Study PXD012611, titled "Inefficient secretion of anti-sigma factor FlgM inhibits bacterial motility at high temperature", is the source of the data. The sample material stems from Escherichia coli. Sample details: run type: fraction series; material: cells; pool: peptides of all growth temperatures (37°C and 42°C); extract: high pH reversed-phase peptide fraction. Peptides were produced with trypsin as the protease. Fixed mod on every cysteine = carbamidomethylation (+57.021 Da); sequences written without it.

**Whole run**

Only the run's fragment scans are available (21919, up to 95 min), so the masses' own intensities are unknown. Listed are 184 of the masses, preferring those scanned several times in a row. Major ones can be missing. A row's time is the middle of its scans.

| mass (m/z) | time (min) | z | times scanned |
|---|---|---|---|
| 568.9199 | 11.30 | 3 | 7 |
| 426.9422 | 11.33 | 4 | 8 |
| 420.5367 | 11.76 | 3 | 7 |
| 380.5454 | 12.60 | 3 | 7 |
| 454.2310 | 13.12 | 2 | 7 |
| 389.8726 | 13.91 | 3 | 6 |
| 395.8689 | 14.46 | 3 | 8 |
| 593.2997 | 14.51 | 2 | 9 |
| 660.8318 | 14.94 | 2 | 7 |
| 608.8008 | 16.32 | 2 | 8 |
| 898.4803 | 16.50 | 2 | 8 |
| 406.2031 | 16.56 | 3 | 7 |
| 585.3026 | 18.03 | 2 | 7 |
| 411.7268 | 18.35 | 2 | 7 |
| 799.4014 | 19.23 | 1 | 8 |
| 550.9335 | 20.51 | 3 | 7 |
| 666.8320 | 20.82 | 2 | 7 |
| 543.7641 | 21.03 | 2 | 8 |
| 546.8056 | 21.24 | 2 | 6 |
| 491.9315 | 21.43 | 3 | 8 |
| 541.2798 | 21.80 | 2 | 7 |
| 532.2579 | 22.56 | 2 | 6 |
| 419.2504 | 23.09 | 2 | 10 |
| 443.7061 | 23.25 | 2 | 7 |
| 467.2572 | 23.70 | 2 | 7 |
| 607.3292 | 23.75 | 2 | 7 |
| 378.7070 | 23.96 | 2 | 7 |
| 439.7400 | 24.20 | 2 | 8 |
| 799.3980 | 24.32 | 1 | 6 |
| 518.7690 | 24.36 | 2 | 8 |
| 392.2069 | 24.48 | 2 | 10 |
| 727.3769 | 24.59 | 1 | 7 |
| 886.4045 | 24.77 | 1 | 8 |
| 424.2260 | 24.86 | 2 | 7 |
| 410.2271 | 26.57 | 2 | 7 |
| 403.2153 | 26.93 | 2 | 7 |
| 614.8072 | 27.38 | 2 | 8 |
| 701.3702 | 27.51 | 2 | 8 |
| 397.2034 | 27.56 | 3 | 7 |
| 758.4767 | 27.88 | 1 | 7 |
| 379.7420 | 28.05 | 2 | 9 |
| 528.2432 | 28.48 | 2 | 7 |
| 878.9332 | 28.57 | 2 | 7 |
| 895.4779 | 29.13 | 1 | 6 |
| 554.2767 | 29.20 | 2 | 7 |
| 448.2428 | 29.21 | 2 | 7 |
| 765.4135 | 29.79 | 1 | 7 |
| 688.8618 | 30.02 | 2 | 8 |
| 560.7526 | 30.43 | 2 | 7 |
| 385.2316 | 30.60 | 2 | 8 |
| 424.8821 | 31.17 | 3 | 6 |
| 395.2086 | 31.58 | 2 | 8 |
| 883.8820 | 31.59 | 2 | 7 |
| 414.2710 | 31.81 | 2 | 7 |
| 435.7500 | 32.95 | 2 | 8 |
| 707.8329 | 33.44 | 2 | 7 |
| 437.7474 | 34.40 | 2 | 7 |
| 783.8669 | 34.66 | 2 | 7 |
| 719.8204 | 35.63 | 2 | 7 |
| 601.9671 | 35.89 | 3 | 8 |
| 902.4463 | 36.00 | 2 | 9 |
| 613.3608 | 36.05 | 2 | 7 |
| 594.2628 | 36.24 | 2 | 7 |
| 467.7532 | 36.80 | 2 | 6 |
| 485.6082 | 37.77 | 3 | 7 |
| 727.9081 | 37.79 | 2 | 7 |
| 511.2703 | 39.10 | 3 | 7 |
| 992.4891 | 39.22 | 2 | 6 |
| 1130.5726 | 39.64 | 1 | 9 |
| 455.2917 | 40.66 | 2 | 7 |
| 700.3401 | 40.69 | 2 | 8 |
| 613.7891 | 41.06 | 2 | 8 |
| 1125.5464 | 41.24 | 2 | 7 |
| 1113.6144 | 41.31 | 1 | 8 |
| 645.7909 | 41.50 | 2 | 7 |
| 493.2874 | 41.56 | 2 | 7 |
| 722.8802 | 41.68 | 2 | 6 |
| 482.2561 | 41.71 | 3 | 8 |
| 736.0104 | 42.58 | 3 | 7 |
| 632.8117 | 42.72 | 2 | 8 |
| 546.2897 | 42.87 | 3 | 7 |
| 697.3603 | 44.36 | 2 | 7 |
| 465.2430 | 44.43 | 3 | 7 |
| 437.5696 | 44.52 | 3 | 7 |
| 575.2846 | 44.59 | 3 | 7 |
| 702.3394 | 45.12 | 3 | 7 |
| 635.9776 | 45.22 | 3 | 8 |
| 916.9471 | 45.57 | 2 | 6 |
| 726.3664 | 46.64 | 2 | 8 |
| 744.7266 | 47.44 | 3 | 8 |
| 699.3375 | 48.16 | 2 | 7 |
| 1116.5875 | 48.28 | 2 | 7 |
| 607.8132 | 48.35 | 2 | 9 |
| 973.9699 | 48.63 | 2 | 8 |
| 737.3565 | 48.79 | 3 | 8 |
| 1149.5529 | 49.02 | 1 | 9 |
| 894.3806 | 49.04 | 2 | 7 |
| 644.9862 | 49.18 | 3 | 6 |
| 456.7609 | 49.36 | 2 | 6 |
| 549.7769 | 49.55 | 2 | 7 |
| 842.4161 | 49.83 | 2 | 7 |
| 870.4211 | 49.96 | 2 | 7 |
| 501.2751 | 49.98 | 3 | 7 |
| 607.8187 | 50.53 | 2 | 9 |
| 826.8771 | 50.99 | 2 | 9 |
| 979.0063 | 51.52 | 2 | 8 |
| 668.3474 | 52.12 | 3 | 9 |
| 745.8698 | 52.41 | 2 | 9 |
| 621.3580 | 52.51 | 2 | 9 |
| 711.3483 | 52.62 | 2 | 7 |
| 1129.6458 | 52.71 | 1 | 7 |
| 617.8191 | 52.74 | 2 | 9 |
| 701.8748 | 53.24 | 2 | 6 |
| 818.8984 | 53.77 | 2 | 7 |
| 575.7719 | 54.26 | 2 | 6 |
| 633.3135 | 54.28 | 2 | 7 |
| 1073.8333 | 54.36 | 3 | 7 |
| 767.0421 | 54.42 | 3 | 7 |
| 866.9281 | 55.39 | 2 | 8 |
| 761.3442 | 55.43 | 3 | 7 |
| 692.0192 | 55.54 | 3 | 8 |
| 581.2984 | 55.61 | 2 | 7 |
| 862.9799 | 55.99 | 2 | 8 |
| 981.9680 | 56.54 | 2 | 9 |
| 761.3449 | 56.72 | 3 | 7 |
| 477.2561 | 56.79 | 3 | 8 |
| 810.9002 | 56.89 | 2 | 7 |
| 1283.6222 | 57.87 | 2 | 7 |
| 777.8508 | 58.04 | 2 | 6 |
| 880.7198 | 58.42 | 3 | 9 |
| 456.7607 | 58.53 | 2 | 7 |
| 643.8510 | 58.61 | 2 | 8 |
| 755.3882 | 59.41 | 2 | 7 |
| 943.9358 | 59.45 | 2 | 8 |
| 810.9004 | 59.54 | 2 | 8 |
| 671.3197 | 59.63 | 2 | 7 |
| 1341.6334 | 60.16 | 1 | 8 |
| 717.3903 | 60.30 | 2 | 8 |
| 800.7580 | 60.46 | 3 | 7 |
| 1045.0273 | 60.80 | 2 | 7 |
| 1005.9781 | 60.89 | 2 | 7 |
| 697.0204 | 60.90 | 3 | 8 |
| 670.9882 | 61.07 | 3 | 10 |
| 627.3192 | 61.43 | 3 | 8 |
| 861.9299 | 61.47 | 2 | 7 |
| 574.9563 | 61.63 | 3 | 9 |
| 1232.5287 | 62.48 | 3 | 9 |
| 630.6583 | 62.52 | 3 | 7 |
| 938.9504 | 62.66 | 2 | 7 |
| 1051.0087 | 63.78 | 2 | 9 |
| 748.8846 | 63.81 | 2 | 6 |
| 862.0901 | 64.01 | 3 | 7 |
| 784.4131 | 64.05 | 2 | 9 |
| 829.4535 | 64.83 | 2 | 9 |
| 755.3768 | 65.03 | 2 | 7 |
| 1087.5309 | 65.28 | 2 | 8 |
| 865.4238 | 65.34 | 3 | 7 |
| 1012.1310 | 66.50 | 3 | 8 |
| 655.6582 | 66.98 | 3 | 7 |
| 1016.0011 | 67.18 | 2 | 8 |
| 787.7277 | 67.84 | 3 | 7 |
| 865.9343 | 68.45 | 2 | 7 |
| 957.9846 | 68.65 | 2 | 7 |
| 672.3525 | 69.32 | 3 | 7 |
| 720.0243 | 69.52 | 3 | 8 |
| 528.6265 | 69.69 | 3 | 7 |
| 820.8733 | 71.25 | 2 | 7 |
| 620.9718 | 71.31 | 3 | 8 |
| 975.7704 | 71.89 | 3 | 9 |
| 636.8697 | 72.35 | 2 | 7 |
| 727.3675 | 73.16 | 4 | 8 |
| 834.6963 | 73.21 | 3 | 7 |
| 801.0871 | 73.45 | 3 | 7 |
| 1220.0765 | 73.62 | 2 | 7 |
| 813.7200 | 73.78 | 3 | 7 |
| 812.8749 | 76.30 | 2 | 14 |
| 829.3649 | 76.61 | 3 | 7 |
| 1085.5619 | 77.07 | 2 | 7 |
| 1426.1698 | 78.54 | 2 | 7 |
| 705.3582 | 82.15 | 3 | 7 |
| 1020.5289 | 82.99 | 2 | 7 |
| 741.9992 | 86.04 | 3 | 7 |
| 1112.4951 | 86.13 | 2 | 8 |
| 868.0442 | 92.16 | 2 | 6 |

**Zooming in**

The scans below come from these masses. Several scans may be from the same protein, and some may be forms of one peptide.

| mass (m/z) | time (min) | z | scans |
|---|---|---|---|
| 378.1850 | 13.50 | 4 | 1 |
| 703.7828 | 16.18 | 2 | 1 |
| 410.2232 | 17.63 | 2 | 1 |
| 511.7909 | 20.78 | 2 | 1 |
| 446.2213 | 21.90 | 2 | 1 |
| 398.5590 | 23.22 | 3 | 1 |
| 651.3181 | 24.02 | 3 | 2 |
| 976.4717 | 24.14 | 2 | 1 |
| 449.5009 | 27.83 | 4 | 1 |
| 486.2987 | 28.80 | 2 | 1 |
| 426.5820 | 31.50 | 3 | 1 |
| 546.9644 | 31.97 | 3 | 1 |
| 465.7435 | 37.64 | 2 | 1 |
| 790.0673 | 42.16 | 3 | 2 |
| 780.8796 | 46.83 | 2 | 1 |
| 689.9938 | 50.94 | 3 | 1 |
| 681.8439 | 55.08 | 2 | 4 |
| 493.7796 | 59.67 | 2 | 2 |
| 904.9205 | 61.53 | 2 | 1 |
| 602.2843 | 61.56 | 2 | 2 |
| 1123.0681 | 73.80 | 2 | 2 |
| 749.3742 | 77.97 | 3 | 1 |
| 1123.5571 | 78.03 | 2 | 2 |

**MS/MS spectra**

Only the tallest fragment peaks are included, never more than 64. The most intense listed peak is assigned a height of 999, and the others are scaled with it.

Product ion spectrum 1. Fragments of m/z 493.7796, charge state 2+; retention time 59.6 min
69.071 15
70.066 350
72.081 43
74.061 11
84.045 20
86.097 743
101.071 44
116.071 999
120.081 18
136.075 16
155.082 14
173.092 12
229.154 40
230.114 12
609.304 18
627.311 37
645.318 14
Annotation:
m/z 116.07: y1
m/z 86.10: immonium L/I
m/z 70.07: immonium P
m/z 101.07: immonium Q
m/z 229.15: y2
m/z 627.31: b7-H2O
m/z 84.05: immonium Q-NH3
m/z 645.32: b7
m/z 155.08: b2-H2O
m/z 230.11: internal-TQ
m/z 173.09: b2
m/z 74.06: immonium T
Leading candidate: ATQGSSLLIP, probability 90%

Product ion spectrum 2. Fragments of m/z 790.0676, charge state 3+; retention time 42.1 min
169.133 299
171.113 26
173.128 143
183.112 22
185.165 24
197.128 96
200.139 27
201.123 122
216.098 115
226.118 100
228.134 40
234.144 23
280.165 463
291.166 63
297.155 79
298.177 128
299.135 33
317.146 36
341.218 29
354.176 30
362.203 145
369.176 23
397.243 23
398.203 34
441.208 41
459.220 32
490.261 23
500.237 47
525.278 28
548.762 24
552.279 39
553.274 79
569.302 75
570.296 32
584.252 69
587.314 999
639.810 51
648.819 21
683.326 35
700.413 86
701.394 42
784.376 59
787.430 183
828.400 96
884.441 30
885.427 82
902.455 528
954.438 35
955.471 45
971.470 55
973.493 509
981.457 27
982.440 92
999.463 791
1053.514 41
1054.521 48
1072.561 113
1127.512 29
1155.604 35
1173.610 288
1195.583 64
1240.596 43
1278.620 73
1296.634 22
Annotation:
m/z 587.31: y6
m/z 999.46: b9
m/z 280.17: internal-PVT-H2O
m/z 169.13: internal-PV-CO
m/z 787.43: y8
m/z 362.20: y4
m/z 173.13: internal-TV-CO
m/z 298.18: internal-PVT
m/z 201.12: internal-TV
m/z 216.10: b2
m/z 226.12: internal-PQ
m/z 197.13: internal-PV
m/z 828.40: b7
m/z 982.44: b9-NH3
m/z 885.43: b8
m/z 297.16: internal-PQA
m/z 553.27: b5
m/z 569.30: y6-H2O
m/z 1278.62: b12-H2O
m/z 1195.58: b11
m/z 291.17: y3
m/z 971.47: a9
m/z 639.81: b12-H2O^2
m/z 500.24: b9^2
m/z 441.21: internal-PQAGS
m/z 317.15: b3
m/z 1155.60: y12-NH3
m/z 398.20: b4-H2O
m/z 299.14: b3-H2O
m/z 354.18: internal-PQAG
m/z 884.44: y9-NH3
m/z 525.28: a5
m/z 981.46: b9-H2O
m/z 171.11: internal-VA
m/z 548.76: b10^2
m/z 234.14: y2
m/z 397.24: internal-PVTV
m/z 490.26: y5
m/z 183.11: internal-TV-H2O
m/z 1296.63: b12
m/z 648.82: b12^2
Leading candidate: SQTVHFQGNPVTVANSIPQAGSK picked at isotope +1, probability 90%

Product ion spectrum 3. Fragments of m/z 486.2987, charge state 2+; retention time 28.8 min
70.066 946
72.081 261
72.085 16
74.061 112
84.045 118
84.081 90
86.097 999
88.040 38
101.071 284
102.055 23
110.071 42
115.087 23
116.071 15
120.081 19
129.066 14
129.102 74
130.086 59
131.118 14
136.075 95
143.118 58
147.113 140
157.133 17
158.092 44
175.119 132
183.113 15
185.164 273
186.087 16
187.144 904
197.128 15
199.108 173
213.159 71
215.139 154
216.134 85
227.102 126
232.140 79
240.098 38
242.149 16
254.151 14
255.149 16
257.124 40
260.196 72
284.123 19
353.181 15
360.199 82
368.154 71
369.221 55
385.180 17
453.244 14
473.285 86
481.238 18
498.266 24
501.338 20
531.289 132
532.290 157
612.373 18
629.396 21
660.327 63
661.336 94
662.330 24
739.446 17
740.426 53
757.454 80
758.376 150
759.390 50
Annotation:
m/z 86.10: immonium L/I
m/z 187.14: a2
m/z 101.07: immonium Q
m/z 215.14: b2
m/z 147.11: y1
m/z 84.05: immonium Q-NH3
m/z 74.06: a1
m/z 84.08: immonium K-NH3
m/z 757.45: y6
m/z 129.10: y1-H2O
m/z 260.20: y2
m/z 130.09: y1-NH3
m/z 740.43: y6-NH3
m/z 498.27: internal-LQQQ
m/z 629.40: y5
m/z 501.34: y4
m/z 612.37: y5-NH3
m/z 385.18: internal-QQQ
m/z 197.13: b2-H2O
m/z 453.24: b4-H2O
Leading candidate: TLQQQIIK, probability 99%

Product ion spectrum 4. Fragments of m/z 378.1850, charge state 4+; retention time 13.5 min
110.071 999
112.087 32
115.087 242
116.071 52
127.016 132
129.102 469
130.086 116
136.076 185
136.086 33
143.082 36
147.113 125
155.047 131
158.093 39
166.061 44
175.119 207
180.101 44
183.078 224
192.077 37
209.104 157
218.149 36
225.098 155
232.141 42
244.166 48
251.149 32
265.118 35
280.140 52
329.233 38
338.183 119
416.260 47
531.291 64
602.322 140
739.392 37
Annotation:
m/z 110.07: immonium H
m/z 115.09: a2
m/z 175.12: y1
m/z 136.08: immonium Y
m/z 209.10: internal-AH
m/z 602.32: y5
m/z 531.29: y4
m/z 280.14: internal-AAH
m/z 416.26: y3
m/z 158.09: y1-NH3
m/z 739.39: y6
m/z 143.08: b2
m/z 112.09: immonium R-NH3
Leading candidate: AAAHYEQHADLQR, probability 99%

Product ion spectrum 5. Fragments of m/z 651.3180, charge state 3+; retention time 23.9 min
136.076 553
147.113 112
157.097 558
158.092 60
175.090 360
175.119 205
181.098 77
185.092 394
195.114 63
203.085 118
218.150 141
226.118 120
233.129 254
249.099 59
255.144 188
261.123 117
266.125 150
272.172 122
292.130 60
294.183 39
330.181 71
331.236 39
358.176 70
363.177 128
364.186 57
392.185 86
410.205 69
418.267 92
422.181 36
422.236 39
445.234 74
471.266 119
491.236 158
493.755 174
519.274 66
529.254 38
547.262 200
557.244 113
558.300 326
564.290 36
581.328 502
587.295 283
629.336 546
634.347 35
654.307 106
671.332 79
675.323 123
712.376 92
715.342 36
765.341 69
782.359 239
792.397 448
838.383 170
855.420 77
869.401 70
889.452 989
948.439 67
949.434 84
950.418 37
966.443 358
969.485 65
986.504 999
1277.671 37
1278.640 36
Annotation:
m/z 986.50: y9
m/z 889.45: y8
m/z 157.10: a2
m/z 136.08: immonium Y
m/z 629.34: y6
m/z 792.40: y7
m/z 185.09: b2
m/z 966.44: b8
m/z 558.30: y5
m/z 233.13: internal-PY-CO
m/z 782.36: internal-PQHQYQ
m/z 175.12: y1
m/z 547.26: b5
m/z 255.14: y2-NH3
m/z 493.76: y9^2
m/z 838.38: b7
m/z 491.24: internal-PQHQ
m/z 266.13: internal-QH
m/z 363.18: internal-PQH
m/z 675.32: b6
m/z 272.17: y2
m/z 226.12: internal-PQ
m/z 471.27: y4
m/z 261.12: internal-PY
m/z 557.24: internal-QHQY
m/z 445.23: y8^2
m/z 358.18: internal-PPY
m/z 410.21: b4
m/z 948.44: b8-H2O
m/z 969.49: y9-NH3
m/z 195.11: internal-PP
m/z 158.09: y1-NH3
m/z 292.13: internal-QY
m/z 529.25: b5-H2O
Leading candidate: PSPQHQYQPPYASAQPR, probability 99%

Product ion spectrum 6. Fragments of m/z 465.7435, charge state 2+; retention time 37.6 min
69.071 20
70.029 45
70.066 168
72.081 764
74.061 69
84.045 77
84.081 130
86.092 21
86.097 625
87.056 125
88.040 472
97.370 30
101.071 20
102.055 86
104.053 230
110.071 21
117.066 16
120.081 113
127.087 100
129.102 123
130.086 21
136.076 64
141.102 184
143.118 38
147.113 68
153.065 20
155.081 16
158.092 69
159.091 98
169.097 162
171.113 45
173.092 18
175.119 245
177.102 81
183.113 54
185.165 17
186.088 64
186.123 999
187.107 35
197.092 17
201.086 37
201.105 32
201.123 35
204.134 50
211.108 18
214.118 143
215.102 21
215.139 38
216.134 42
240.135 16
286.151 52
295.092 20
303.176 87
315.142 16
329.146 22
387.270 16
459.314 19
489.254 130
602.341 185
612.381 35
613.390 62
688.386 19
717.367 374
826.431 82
Annotation:
m/z 186.12: a2
m/z 72.08: immonium V
m/z 86.10: immonium L/I
m/z 88.04: immonium D
m/z 717.37: y5
m/z 175.12: y1
m/z 602.34: y4
m/z 214.12: b2
m/z 489.25: y3
m/z 87.06: a1
m/z 159.09: immonium W
m/z 303.18: y2
m/z 84.05: immonium Q-NH3
m/z 158.09: y1-NH3
m/z 286.15: y2-NH3
m/z 187.11: internal-VD-CO
m/z 329.15: b3
m/z 215.10: internal-VD
m/z 101.07: immonium Q
m/z 197.09: b2-NH3
m/z 315.14: internal-WQ
Leading candidate: NVDLWQR, probability 99%

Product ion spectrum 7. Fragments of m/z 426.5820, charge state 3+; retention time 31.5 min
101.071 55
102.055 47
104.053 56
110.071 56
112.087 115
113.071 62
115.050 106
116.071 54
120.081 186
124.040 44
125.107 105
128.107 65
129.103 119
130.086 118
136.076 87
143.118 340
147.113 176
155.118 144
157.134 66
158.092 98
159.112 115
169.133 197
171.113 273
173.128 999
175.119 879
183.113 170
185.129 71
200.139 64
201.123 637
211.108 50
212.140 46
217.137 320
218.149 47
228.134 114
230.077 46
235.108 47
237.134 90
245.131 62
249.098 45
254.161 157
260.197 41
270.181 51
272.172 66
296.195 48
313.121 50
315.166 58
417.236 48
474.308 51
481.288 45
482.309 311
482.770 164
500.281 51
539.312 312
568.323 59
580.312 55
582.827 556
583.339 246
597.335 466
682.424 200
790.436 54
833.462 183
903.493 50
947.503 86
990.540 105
Annotation:
m/z 173.13: a2
m/z 175.12: y1
m/z 201.12: b2
m/z 582.83: y10^2
m/z 597.34: y5
m/z 539.31: y9^2
m/z 833.46: y7-NH3
m/z 183.11: b2-H2O
m/z 482.77: y8^2
m/z 254.16: internal-PR
m/z 112.09: immonium R-NH3
m/z 228.13: internal-IN
m/z 158.09: y1-NH3
m/z 947.50: y8-NH3
m/z 200.14: internal-IN-CO
m/z 315.17: internal-SIN
m/z 580.31: y5-NH3
m/z 500.28: y4
m/z 296.20: b3-H2O
m/z 417.24: y7-NH3^2
m/z 102.06: immonium E
m/z 481.29: internal-INPR
Leading candidate: LSINPRPPVER, probability 99%

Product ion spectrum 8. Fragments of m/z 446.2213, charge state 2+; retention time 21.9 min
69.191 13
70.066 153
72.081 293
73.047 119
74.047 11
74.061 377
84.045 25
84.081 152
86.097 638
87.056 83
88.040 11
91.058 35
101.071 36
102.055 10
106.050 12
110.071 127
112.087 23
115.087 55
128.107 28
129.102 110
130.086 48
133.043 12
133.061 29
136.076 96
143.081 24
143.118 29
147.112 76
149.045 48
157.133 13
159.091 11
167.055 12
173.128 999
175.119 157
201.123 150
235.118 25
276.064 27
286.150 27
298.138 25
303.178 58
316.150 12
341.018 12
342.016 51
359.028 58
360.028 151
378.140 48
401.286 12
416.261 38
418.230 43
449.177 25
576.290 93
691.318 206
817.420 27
Annotation:
m/z 173.13: a2
m/z 86.10: immonium L/I
m/z 691.32: y5
m/z 175.12: y1
m/z 201.12: b2
m/z 576.29: y4
m/z 303.18: y2
m/z 416.26: y3
m/z 101.07: immonium Q
m/z 286.15: y2-NH3
m/z 276.06: internal-DC
m/z 84.05: immonium Q-NH3
m/z 298.14: b3-H2O
m/z 112.09: immonium R-NH3
m/z 133.04: immonium C(cam)
m/z 316.15: b3
m/z 88.04: immonium D
Leading candidate: SLDCLQR, probability 99%

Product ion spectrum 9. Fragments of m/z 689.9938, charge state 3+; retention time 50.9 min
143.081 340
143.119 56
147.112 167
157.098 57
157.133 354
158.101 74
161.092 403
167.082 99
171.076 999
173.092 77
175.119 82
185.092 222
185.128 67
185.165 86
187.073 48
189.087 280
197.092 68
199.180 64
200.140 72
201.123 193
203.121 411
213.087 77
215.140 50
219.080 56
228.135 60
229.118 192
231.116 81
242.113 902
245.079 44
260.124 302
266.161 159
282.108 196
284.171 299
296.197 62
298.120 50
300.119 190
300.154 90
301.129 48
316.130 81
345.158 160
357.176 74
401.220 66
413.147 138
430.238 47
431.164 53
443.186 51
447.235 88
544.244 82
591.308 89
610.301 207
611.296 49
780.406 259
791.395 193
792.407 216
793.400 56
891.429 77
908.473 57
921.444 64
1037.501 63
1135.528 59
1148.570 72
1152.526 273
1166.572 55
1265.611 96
Annotation:
m/z 171.08: b2-H2O
m/z 242.11: b3-H2O
m/z 161.09: a2
m/z 157.13: internal-AI-CO
m/z 260.12: b3
m/z 284.17: y2
m/z 189.09: b2
m/z 1152.53: y9
m/z 780.41: y6
m/z 185.09: internal-PS
m/z 610.30: y4
m/z 282.11: internal-DPS-H2O
m/z 201.12: internal-ID-CO
m/z 229.12: internal-ID
m/z 300.12: internal-DPS
m/z 147.11: y1
m/z 266.16: y2-H2O
m/z 167.08: internal-PS-H2O
m/z 1265.61: y10
m/z 300.15: internal-AID
m/z 447.24: y3
m/z 544.24: internal-PSMID
m/z 316.13: internal-PSM
m/z 891.43: y7-NH3
m/z 173.09: internal-TA
m/z 213.09: internal-DP
m/z 185.13: internal-AI
m/z 1037.50: y8
m/z 157.10: internal-PS-CO
m/z 908.47: y7
m/z 219.08: internal-SM
m/z 298.12: internal-PSM-H2O
m/z 301.13: internal-YH
m/z 245.08: internal-DE
Leading candidate: STAIDPSMIDEQGIYYHK, probability 99%

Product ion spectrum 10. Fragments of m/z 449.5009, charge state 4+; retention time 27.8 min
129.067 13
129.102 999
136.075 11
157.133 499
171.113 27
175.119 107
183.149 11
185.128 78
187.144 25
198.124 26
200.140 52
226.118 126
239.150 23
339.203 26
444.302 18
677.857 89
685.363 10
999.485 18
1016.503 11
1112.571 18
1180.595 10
Annotation:
m/z 157.13: a2
m/z 175.12: y1
m/z 677.86: y11^2
m/z 185.13: b2
m/z 339.20: internal-PQI
m/z 444.30: y3
m/z 999.49: y8-NH3
m/z 1112.57: y9-NH3
m/z 1016.50: y8
m/z 685.36: y5-NH3
Leading candidate: ALGAKPQINAEEEIRR, probability 90%

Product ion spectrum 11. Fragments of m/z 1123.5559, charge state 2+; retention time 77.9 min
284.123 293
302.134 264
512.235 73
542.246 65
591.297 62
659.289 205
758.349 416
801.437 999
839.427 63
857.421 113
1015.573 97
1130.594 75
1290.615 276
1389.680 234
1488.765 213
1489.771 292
Annotation:
m/z 801.44: y7
m/z 758.35: b7
m/z 284.12: b3-H2O
m/z 1489.77: y13 13C
m/z 1290.62: y11
m/z 302.13: b3
m/z 1389.68: y12
m/z 1488.77: y13
m/z 659.29: b6
m/z 857.42: b8
m/z 1015.57: y9
m/z 1130.59: y10
m/z 512.24: b5-H2O
m/z 542.25: internal-PLSDE
m/z 839.43: b8-H2O
m/z 591.30: y5
Leading candidate: N(deam)SVIDEVVVCDTIPLSDEIK, probability 90%

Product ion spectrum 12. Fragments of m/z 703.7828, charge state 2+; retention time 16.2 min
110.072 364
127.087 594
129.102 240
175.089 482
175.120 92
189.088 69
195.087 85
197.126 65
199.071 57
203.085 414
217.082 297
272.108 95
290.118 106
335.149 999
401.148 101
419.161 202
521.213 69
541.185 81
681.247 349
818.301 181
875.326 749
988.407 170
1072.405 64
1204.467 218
Annotation:
m/z 335.15: y2
m/z 875.33: y7
m/z 175.09: a2
m/z 203.09: b2
m/z 110.07: immonium H
m/z 681.25: y5
m/z 217.08: internal-SE
m/z 1204.47: y10
m/z 419.16: b4
m/z 818.30: y6
m/z 988.41: y8
m/z 290.12: b3
m/z 401.15: b4-H2O
m/z 272.11: b3-H2O
m/z 175.12: y1
m/z 195.09: internal-GH
m/z 189.09: internal-SE-CO
m/z 521.21: y4
m/z 1072.41: b10
m/z 199.07: internal-SE-H2O
Leading candidate: AMSEIGHCADCR, probability 99%

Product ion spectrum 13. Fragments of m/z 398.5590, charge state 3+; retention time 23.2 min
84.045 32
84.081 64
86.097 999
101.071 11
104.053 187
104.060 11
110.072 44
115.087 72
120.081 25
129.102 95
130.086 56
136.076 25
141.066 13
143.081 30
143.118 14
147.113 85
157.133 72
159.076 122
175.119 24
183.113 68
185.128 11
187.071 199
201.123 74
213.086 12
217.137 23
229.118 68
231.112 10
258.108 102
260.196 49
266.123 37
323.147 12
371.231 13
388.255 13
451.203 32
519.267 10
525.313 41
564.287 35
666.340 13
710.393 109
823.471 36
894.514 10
Annotation:
m/z 86.10: immonium L/I
m/z 187.07: internal-DA
m/z 159.08: internal-DA-CO
m/z 710.39: y6
m/z 258.11: internal-DAA
m/z 129.10: y1-H2O
m/z 147.11: y1
m/z 201.12: a2
m/z 157.13: internal-AL-CO
m/z 115.09: internal-AA-CO
m/z 229.12: b2
m/z 84.08: immonium K-NH3
m/z 130.09: y1-NH3
m/z 260.20: y2
m/z 110.07: immonium H
m/z 525.31: y4
m/z 266.12: internal-QH
m/z 823.47: y7
m/z 84.05: immonium Q-NH3
m/z 451.20: internal-GQHQ
m/z 143.08: internal-AA
m/z 371.23: y3-NH3
m/z 388.26: y3
m/z 323.15: internal-GQH
m/z 185.13: internal-AL
m/z 101.07: immonium Q
m/z 894.51: y8
Leading candidate: LDAALGQHQIK, probability 99%

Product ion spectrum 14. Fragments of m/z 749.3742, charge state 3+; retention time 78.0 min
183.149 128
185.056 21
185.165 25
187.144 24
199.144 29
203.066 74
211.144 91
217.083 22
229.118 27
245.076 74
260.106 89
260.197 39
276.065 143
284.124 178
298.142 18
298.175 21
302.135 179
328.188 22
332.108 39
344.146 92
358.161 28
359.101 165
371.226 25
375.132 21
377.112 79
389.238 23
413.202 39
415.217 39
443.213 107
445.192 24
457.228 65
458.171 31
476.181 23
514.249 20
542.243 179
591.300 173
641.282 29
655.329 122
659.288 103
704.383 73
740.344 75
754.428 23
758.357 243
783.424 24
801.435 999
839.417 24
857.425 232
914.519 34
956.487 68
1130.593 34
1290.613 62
Same neutral mass as scan 11, at another charge and at about the same time. The peaks in common include scan 11's b3, b6, b7, b8, y5, y7, y10 and y11.
Annotation:
m/z 801.44: y7
m/z 758.36: b7
m/z 857.43: b8
m/z 542.24: internal-PLSDE
m/z 302.14: b3
m/z 284.12: b3-H2O
m/z 591.30: y5
m/z 359.10: internal-CDT-H2O
m/z 276.07: internal-CD
m/z 183.15: internal-IP-CO
m/z 655.33: internal-PLSDEI
m/z 443.21: internal-DEVV
m/z 659.29: b6
m/z 344.15: internal-DEV
m/z 211.14: internal-IP
m/z 260.11: internal-VC
m/z 377.11: internal-CDT
m/z 740.34: b7-H2O
m/z 245.08: internal-DE
m/z 203.07: b2
m/z 704.38: y6
m/z 956.49: b9
m/z 457.23: internal-VIDE
m/z 1290.61: y11
m/z 260.20: y2
m/z 332.11: internal-SDE
m/z 415.22: b4
m/z 413.20: internal-PLSD
m/z 914.52: y8
m/z 1130.59: y10
m/z 199.14: internal-VV
m/z 641.28: b6-H2O
m/z 358.16: internal-IDE
m/z 229.12: internal-ID
m/z 371.23: y3-H2O
m/z 839.42: b8-H2O
m/z 445.19: internal-LSDE
m/z 783.42: y7-H2O
m/z 389.24: y3
m/z 476.18: internal-VCDT
m/z 328.19: internal-VID
m/z 217.08: internal-DT
m/z 185.06: b2-H2O
m/z 375.13: internal-VCD
m/z 298.18: internal-PLS
Leading candidate: N(deam)SVIDEVVVCDTIPLSDEIK, probability 99%

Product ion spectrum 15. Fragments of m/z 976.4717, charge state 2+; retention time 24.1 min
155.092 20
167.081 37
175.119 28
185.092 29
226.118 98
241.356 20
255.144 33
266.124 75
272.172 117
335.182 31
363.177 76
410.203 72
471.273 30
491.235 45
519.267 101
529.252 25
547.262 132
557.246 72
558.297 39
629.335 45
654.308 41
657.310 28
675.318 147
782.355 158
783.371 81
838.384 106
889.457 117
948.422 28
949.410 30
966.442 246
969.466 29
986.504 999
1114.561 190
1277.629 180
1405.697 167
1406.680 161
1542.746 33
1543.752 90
Same neutral mass as scan 5, in a different charge state and at about the same time. Shared peaks include that scan's b8, y1, y2, y4, y5, y6, y8 and y9.
Annotation:
m/z 986.50: y9
m/z 966.44: b8
m/z 1114.56: y10
m/z 1277.63: y11
m/z 1405.70: y12
m/z 782.36: internal-PQHQYQ
m/z 675.32: b6
m/z 547.26: b5
m/z 889.46: y8
m/z 272.17: y2
m/z 838.38: b7
m/z 519.27: a5
m/z 226.12: internal-PQ
m/z 363.18: internal-PQH
m/z 266.12: internal-QH
m/z 410.20: b4
m/z 557.25: internal-QHQY
m/z 629.34: y6
m/z 491.24: internal-PQHQ
m/z 558.30: y5
m/z 167.08: b2-H2O
m/z 1542.75: y13
m/z 255.14: y2-NH3
m/z 949.41: b8-NH3
m/z 471.27: y4
m/z 185.09: b2
m/z 948.42: b8-H2O
m/z 175.12: y1
m/z 657.31: b6-H2O
m/z 529.25: b5-H2O
Leading candidate: PSPQHQYQPPYASAQPR, probability 99%

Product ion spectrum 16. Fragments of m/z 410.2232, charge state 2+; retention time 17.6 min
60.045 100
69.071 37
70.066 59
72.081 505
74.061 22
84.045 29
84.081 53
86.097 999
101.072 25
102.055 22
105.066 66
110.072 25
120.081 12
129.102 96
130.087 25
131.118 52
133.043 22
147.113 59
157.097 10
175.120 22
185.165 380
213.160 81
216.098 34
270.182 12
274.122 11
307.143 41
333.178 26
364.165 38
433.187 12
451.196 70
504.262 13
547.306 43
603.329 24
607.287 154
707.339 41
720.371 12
Annotation:
m/z 86.10: immonium L/I
m/z 72.08: immonium V
m/z 185.17: a2
m/z 607.29: y6
m/z 60.05: immonium S
m/z 129.10: y1-H2O
m/z 213.16: b2
m/z 451.20: y4
m/z 147.11: y1
m/z 84.08: immonium K-NH3
m/z 307.14: y2
m/z 364.17: y3
m/z 130.09: y1-NH3
m/z 133.04: immonium C(cam)
m/z 720.37: y7
m/z 270.18: b3
m/z 433.19: y4-H2O
m/z 157.10: internal-GV
Leading candidate: VIGVSGCK, probability 99%

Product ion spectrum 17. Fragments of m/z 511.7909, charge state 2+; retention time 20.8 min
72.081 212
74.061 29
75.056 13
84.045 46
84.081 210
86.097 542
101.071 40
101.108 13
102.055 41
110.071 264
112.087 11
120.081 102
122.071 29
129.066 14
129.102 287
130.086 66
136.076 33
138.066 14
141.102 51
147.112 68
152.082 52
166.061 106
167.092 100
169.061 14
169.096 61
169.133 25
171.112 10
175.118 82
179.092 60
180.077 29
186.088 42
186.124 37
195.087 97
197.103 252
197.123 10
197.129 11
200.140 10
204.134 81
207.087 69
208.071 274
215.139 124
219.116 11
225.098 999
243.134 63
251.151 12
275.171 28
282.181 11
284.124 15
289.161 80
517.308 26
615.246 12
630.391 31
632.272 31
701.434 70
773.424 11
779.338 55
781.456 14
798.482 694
Annotation:
m/z 225.10: b2
m/z 798.48: y7
m/z 86.10: immonium L/I
m/z 110.07: immonium H
m/z 197.10: a2
m/z 215.14: internal-LT
m/z 175.12: y1
m/z 701.43: y6
m/z 207.09: b2-H2O
m/z 169.10: internal-PA
m/z 141.10: internal-PA-CO
m/z 84.05: immonium Q-NH3
m/z 101.07: immonium Q
m/z 630.39: y5
m/z 74.06: immonium T
m/z 517.31: y4
m/z 781.46: y7-NH3
m/z 282.18: internal-PAL
m/z 112.09: immonium R-NH3
m/z 197.13: internal-LT-H2O
Leading candidate: SHPALTQLR, probability 99%

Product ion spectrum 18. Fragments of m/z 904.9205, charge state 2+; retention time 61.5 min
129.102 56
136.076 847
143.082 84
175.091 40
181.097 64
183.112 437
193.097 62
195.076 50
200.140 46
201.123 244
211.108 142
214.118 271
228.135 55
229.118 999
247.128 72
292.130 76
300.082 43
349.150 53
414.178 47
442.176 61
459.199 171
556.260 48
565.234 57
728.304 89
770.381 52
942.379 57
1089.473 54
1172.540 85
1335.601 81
Annotation:
m/z 229.12: y2-H2O
m/z 136.08: immonium Y
m/z 214.12: b3
m/z 459.20: b5
m/z 1172.54: b12
m/z 143.08: b2
m/z 1335.60: b13
m/z 292.13: internal-YQ
m/z 247.13: y2
m/z 442.18: b5-NH3
m/z 228.14: internal-QV
m/z 349.15: internal-GYQ
m/z 770.38: b8
m/z 556.26: b6
m/z 414.18: internal-AMNP
m/z 200.14: internal-QV-CO
Leading candidate: AAAMNPTLEDTGYQVEV, probability 99%

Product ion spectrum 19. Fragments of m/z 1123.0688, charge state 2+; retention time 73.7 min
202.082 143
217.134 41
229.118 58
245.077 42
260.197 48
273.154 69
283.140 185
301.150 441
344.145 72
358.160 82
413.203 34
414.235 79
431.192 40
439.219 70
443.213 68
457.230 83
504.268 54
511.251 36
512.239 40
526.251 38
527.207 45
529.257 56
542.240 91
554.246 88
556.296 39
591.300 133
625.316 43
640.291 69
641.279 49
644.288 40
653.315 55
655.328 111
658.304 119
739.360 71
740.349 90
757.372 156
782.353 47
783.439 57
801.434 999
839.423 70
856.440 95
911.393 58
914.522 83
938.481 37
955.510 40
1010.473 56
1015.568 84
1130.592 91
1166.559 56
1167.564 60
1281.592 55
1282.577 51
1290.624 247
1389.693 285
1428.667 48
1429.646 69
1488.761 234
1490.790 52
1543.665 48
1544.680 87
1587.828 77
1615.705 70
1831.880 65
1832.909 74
Compared with scan 11, the neutral mass is about 0.97 Da lighter. The peaks in common include scan 11's y5, y7, y9, y10, y11, y12 and y13. Moved by the same mass: that scan's b6 to 658.30, b7 to 757.37, b8 to 856.44.
Annotation:
m/z 801.43: y7
m/z 301.15: b3
m/z 1389.69: y12
m/z 1290.62: y11
m/z 1488.76: y13
m/z 283.14: b3-H2O
m/z 757.37: b7
m/z 202.08: b2
m/z 591.30: y5
m/z 658.30: b6
m/z 655.33: internal-PLSDEI
m/z 856.44: b8
m/z 1130.59: y10
m/z 740.35: b7-NH3
m/z 1015.57: y9
m/z 914.52: y8
m/z 457.23: internal-VIDE
m/z 358.16: internal-IDE
m/z 414.24: b4
m/z 1587.83: y14
m/z 344.15: internal-DEV
m/z 739.36: b7-H2O
m/z 640.29: b6-H2O
m/z 273.15: a3
m/z 443.21: internal-DEVV
m/z 229.12: internal-ID
m/z 529.26: b5
m/z 504.27: y4
m/z 641.28: b6-NH3
m/z 260.20: y2
m/z 245.08: internal-DE
m/z 512.24: b5-NH3
m/z 955.51: b9
m/z 938.48: b9-NH3
m/z 511.25: b5-H2O
m/z 413.20: internal-PLSD
Leading candidate: NSVIDEVVVCDTIPLSDEIK, probability 99%

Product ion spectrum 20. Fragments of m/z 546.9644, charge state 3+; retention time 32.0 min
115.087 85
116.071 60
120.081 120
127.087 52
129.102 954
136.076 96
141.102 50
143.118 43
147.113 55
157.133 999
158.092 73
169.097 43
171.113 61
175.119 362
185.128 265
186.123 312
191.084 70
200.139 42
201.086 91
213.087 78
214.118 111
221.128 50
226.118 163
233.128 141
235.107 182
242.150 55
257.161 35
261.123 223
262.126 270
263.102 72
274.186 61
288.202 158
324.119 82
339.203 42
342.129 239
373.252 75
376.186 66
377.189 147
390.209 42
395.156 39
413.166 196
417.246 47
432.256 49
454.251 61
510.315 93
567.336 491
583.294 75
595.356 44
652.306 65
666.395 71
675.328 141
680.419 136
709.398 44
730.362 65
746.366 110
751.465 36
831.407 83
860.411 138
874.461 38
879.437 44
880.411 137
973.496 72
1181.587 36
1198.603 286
Against scan 10, this peptide measures about 156.10 Da lighter. Recurring here: scan 10's b2 and y1. Shifted by that mass: that scan's y3 to 288.20 (y2 here), y8 to 860.41 (y7 here).
Annotation:
m/z 157.13: a2
m/z 175.12: y1
m/z 1198.60: y10
m/z 185.13: b2
m/z 288.20: y2
m/z 675.33: y5
m/z 860.41: y7
m/z 746.37: y6
m/z 158.09: y1-NH3
m/z 973.50: y8
m/z 666.40: b7
m/z 242.15: b3
m/z 417.25: y3
m/z 339.20: internal-PQI
m/z 1181.59: y10-NH3
m/z 257.16: internal-GAK
Leading candidate: ALGAKPQINAEEEIR, probability 99%
Probable co-eluting peptide: DFTFEAAHR, charge 2, m/z 547.26; its peaks: b2 263.10, y4 454.25, y5 583.29, y6 730.36, y7 831.41

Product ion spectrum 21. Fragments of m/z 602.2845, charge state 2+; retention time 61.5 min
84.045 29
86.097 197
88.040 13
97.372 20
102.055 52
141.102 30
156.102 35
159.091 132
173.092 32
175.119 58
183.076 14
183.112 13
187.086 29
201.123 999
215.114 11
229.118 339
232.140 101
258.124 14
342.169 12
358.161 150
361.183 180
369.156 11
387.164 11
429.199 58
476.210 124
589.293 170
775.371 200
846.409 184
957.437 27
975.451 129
Annotation:
m/z 201.12: a2
m/z 229.12: b2
m/z 775.37: y6
m/z 86.10: immonium L/I
m/z 846.41: y7
m/z 361.18: y3
m/z 589.29: y5
m/z 358.16: b3
m/z 159.09: immonium W
m/z 975.45: y8
m/z 476.21: y4
m/z 232.14: y2
m/z 175.12: y1
m/z 429.20: b4
m/z 102.06: immonium E
m/z 84.05: immonium E-H2O
m/z 957.44: y8-H2O
m/z 258.12: internal-AW
m/z 88.04: a1
m/z 369.16: internal-EAW-H2O
m/z 215.11: y2-NH3
m/z 387.16: internal-EAW
Leading candidate: DIEAWLDEGR, probability 99%

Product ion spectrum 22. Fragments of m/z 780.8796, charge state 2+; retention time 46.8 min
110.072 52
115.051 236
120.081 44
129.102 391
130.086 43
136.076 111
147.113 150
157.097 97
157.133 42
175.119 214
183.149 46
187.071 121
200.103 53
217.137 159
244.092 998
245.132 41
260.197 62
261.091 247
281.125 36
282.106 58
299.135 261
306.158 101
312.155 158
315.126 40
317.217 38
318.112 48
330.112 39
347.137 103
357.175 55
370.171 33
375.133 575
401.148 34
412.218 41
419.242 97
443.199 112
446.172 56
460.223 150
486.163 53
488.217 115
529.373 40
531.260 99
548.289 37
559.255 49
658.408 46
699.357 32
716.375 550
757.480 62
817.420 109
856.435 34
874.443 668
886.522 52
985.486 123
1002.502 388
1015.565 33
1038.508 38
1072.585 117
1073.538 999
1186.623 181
Annotation:
m/z 1073.54: y10
m/z 244.09: b3
m/z 874.44: y8
m/z 375.13: b4
m/z 716.38: y6
m/z 1002.50: y9
m/z 261.09: internal-EM
m/z 115.05: b2
m/z 175.12: y1
m/z 1186.62: y11
m/z 217.14: internal-MI-CO
m/z 460.22: a5
m/z 187.07: internal-GE
m/z 488.22: b5
m/z 817.42: y7
m/z 347.14: a4
m/z 306.16: y2
m/z 531.26: y4-NH3
m/z 419.24: y3
m/z 200.10: internal-AQ
m/z 559.26: b6
m/z 318.11: internal-GEM
m/z 245.13: internal-MI
m/z 548.29: y4
m/z 856.44: y8-H2O
Leading candidate: GGEMIAQGTPAEIMR, probability 99%

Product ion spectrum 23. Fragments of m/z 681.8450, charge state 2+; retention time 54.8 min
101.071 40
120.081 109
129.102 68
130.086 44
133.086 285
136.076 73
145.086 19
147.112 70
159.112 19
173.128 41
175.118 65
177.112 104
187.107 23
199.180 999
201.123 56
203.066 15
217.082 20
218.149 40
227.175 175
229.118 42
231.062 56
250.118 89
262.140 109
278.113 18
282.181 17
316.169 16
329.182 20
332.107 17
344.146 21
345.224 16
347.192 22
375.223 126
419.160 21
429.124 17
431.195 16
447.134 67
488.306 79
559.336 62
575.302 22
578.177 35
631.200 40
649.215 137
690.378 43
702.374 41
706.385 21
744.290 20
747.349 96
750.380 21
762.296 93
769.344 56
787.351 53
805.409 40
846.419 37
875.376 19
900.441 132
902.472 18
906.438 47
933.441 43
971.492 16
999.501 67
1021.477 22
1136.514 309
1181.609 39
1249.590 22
Annotation:
m/z 199.18: a2
m/z 1136.51: y10
m/z 227.18: b2
m/z 375.22: y3
m/z 262.14: y2
m/z 488.31: y4
m/z 147.11: y1
m/z 129.10: y1-H2O
m/z 447.13: internal-N(deam)DTD
m/z 559.34: y5
m/z 201.12: internal-LN(deam)-CO
m/z 231.06: internal-N(deam)D
m/z 130.09: y1-NH3
m/z 690.38: y6
m/z 229.12: internal-LN(deam)
m/z 805.41: y7
m/z 1249.59: y11
m/z 1021.48: y9
m/z 419.16: internal-TDMA
m/z 344.15: internal-LN(deam)D
m/z 217.08: internal-DT
m/z 875.38: b8
m/z 332.11: internal-N(deam)DT
m/z 316.17: internal-MAI
m/z 431.20: internal-DMAI
m/z 203.07: internal-N(deam)D-CO
Leading candidate: LLN(deam)DTDMAIIDK, probability 99%

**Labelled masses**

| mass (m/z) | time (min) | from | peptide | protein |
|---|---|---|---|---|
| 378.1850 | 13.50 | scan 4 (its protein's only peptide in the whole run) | AAAHYEQHADLQR | bioC (rests on one peptide) |
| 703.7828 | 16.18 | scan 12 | AMSEIGHCADCR | recR |
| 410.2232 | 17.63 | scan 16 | VIGVSGCK | minC |
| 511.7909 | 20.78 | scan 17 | SHPALTQLR | ubiC |
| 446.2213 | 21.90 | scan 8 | SLDCLQR | qorA |
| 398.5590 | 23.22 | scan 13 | LDAALGQHQIK | rnhA |
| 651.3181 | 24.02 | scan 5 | PSPQHQYQPPYASAQPR | zipA |
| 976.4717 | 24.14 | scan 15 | PSPQHQYQPPYASAQPR | zipA |
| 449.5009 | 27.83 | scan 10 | ALGAKPQINAEEEIRR | nadE |
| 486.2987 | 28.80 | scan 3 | TLQQQIIK | nadE |
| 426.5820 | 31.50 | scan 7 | LSINPRPPVER | dcd |
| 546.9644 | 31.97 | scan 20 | ALGAKPQINAEEEIR | nadE |
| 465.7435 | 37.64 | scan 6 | NVDLWQR | rnhA |
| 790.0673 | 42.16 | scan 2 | SQTVHFQGNPVTVANSIPQAGSK picked at isotope +1 | tpx |
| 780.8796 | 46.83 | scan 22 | GGEMIAQGTPAEIMR | fhuC |
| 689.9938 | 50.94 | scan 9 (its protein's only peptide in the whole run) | STAIDPSMIDEQGIYYHK | yjhG (rests on one peptide) |
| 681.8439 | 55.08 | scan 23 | LLN(deam)DTDMAIIDK | prs |
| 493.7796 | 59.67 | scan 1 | ATQGSSLLIP | qorA |
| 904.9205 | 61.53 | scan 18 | AAAMNPTLEDTGYQVEV | rnhA |
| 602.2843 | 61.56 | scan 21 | DIEAWLDEGR | dcd |
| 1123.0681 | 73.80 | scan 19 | NSVIDEVVVCDTIPLSDEIK | prs |
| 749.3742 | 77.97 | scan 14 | N(deam)SVIDEVVVCDTIPLSDEIK | prs |
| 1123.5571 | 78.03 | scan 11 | N(deam)SVIDEVVVCDTIPLSDEIK | prs |

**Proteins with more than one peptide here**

- Scans 1 and 8: 2 peptides of Quinone oxidoreductase 1 (qorA, P28304). These scans cover residues 225-231 and 318-327 of its 327 residues.
- Scans 3, 10 and 20: 3 peptides of NH(3)-dependent NAD(+) synthetase (nadE, Q8XDZ9). These scans cover residues 2-25 of its 275 residues.
- Scans 6, 13 and 18: 3 peptides of Ribonuclease HI (rnhA, P0A7Y6). These scans cover residues 100-117 and 139-155 of its 155 residues.
- Scans 7 and 21: 2 peptides of dCTP deaminase (dcd, P63902). These scans cover residues 7-27 of its 193 residues.
- Scans 11, 14, 19 and 23: 2 peptides of Ribose-phosphate pyrophosphokinase (prs, P0A719). These scans cover residues 183-194 and 263-282 of its 315 residues.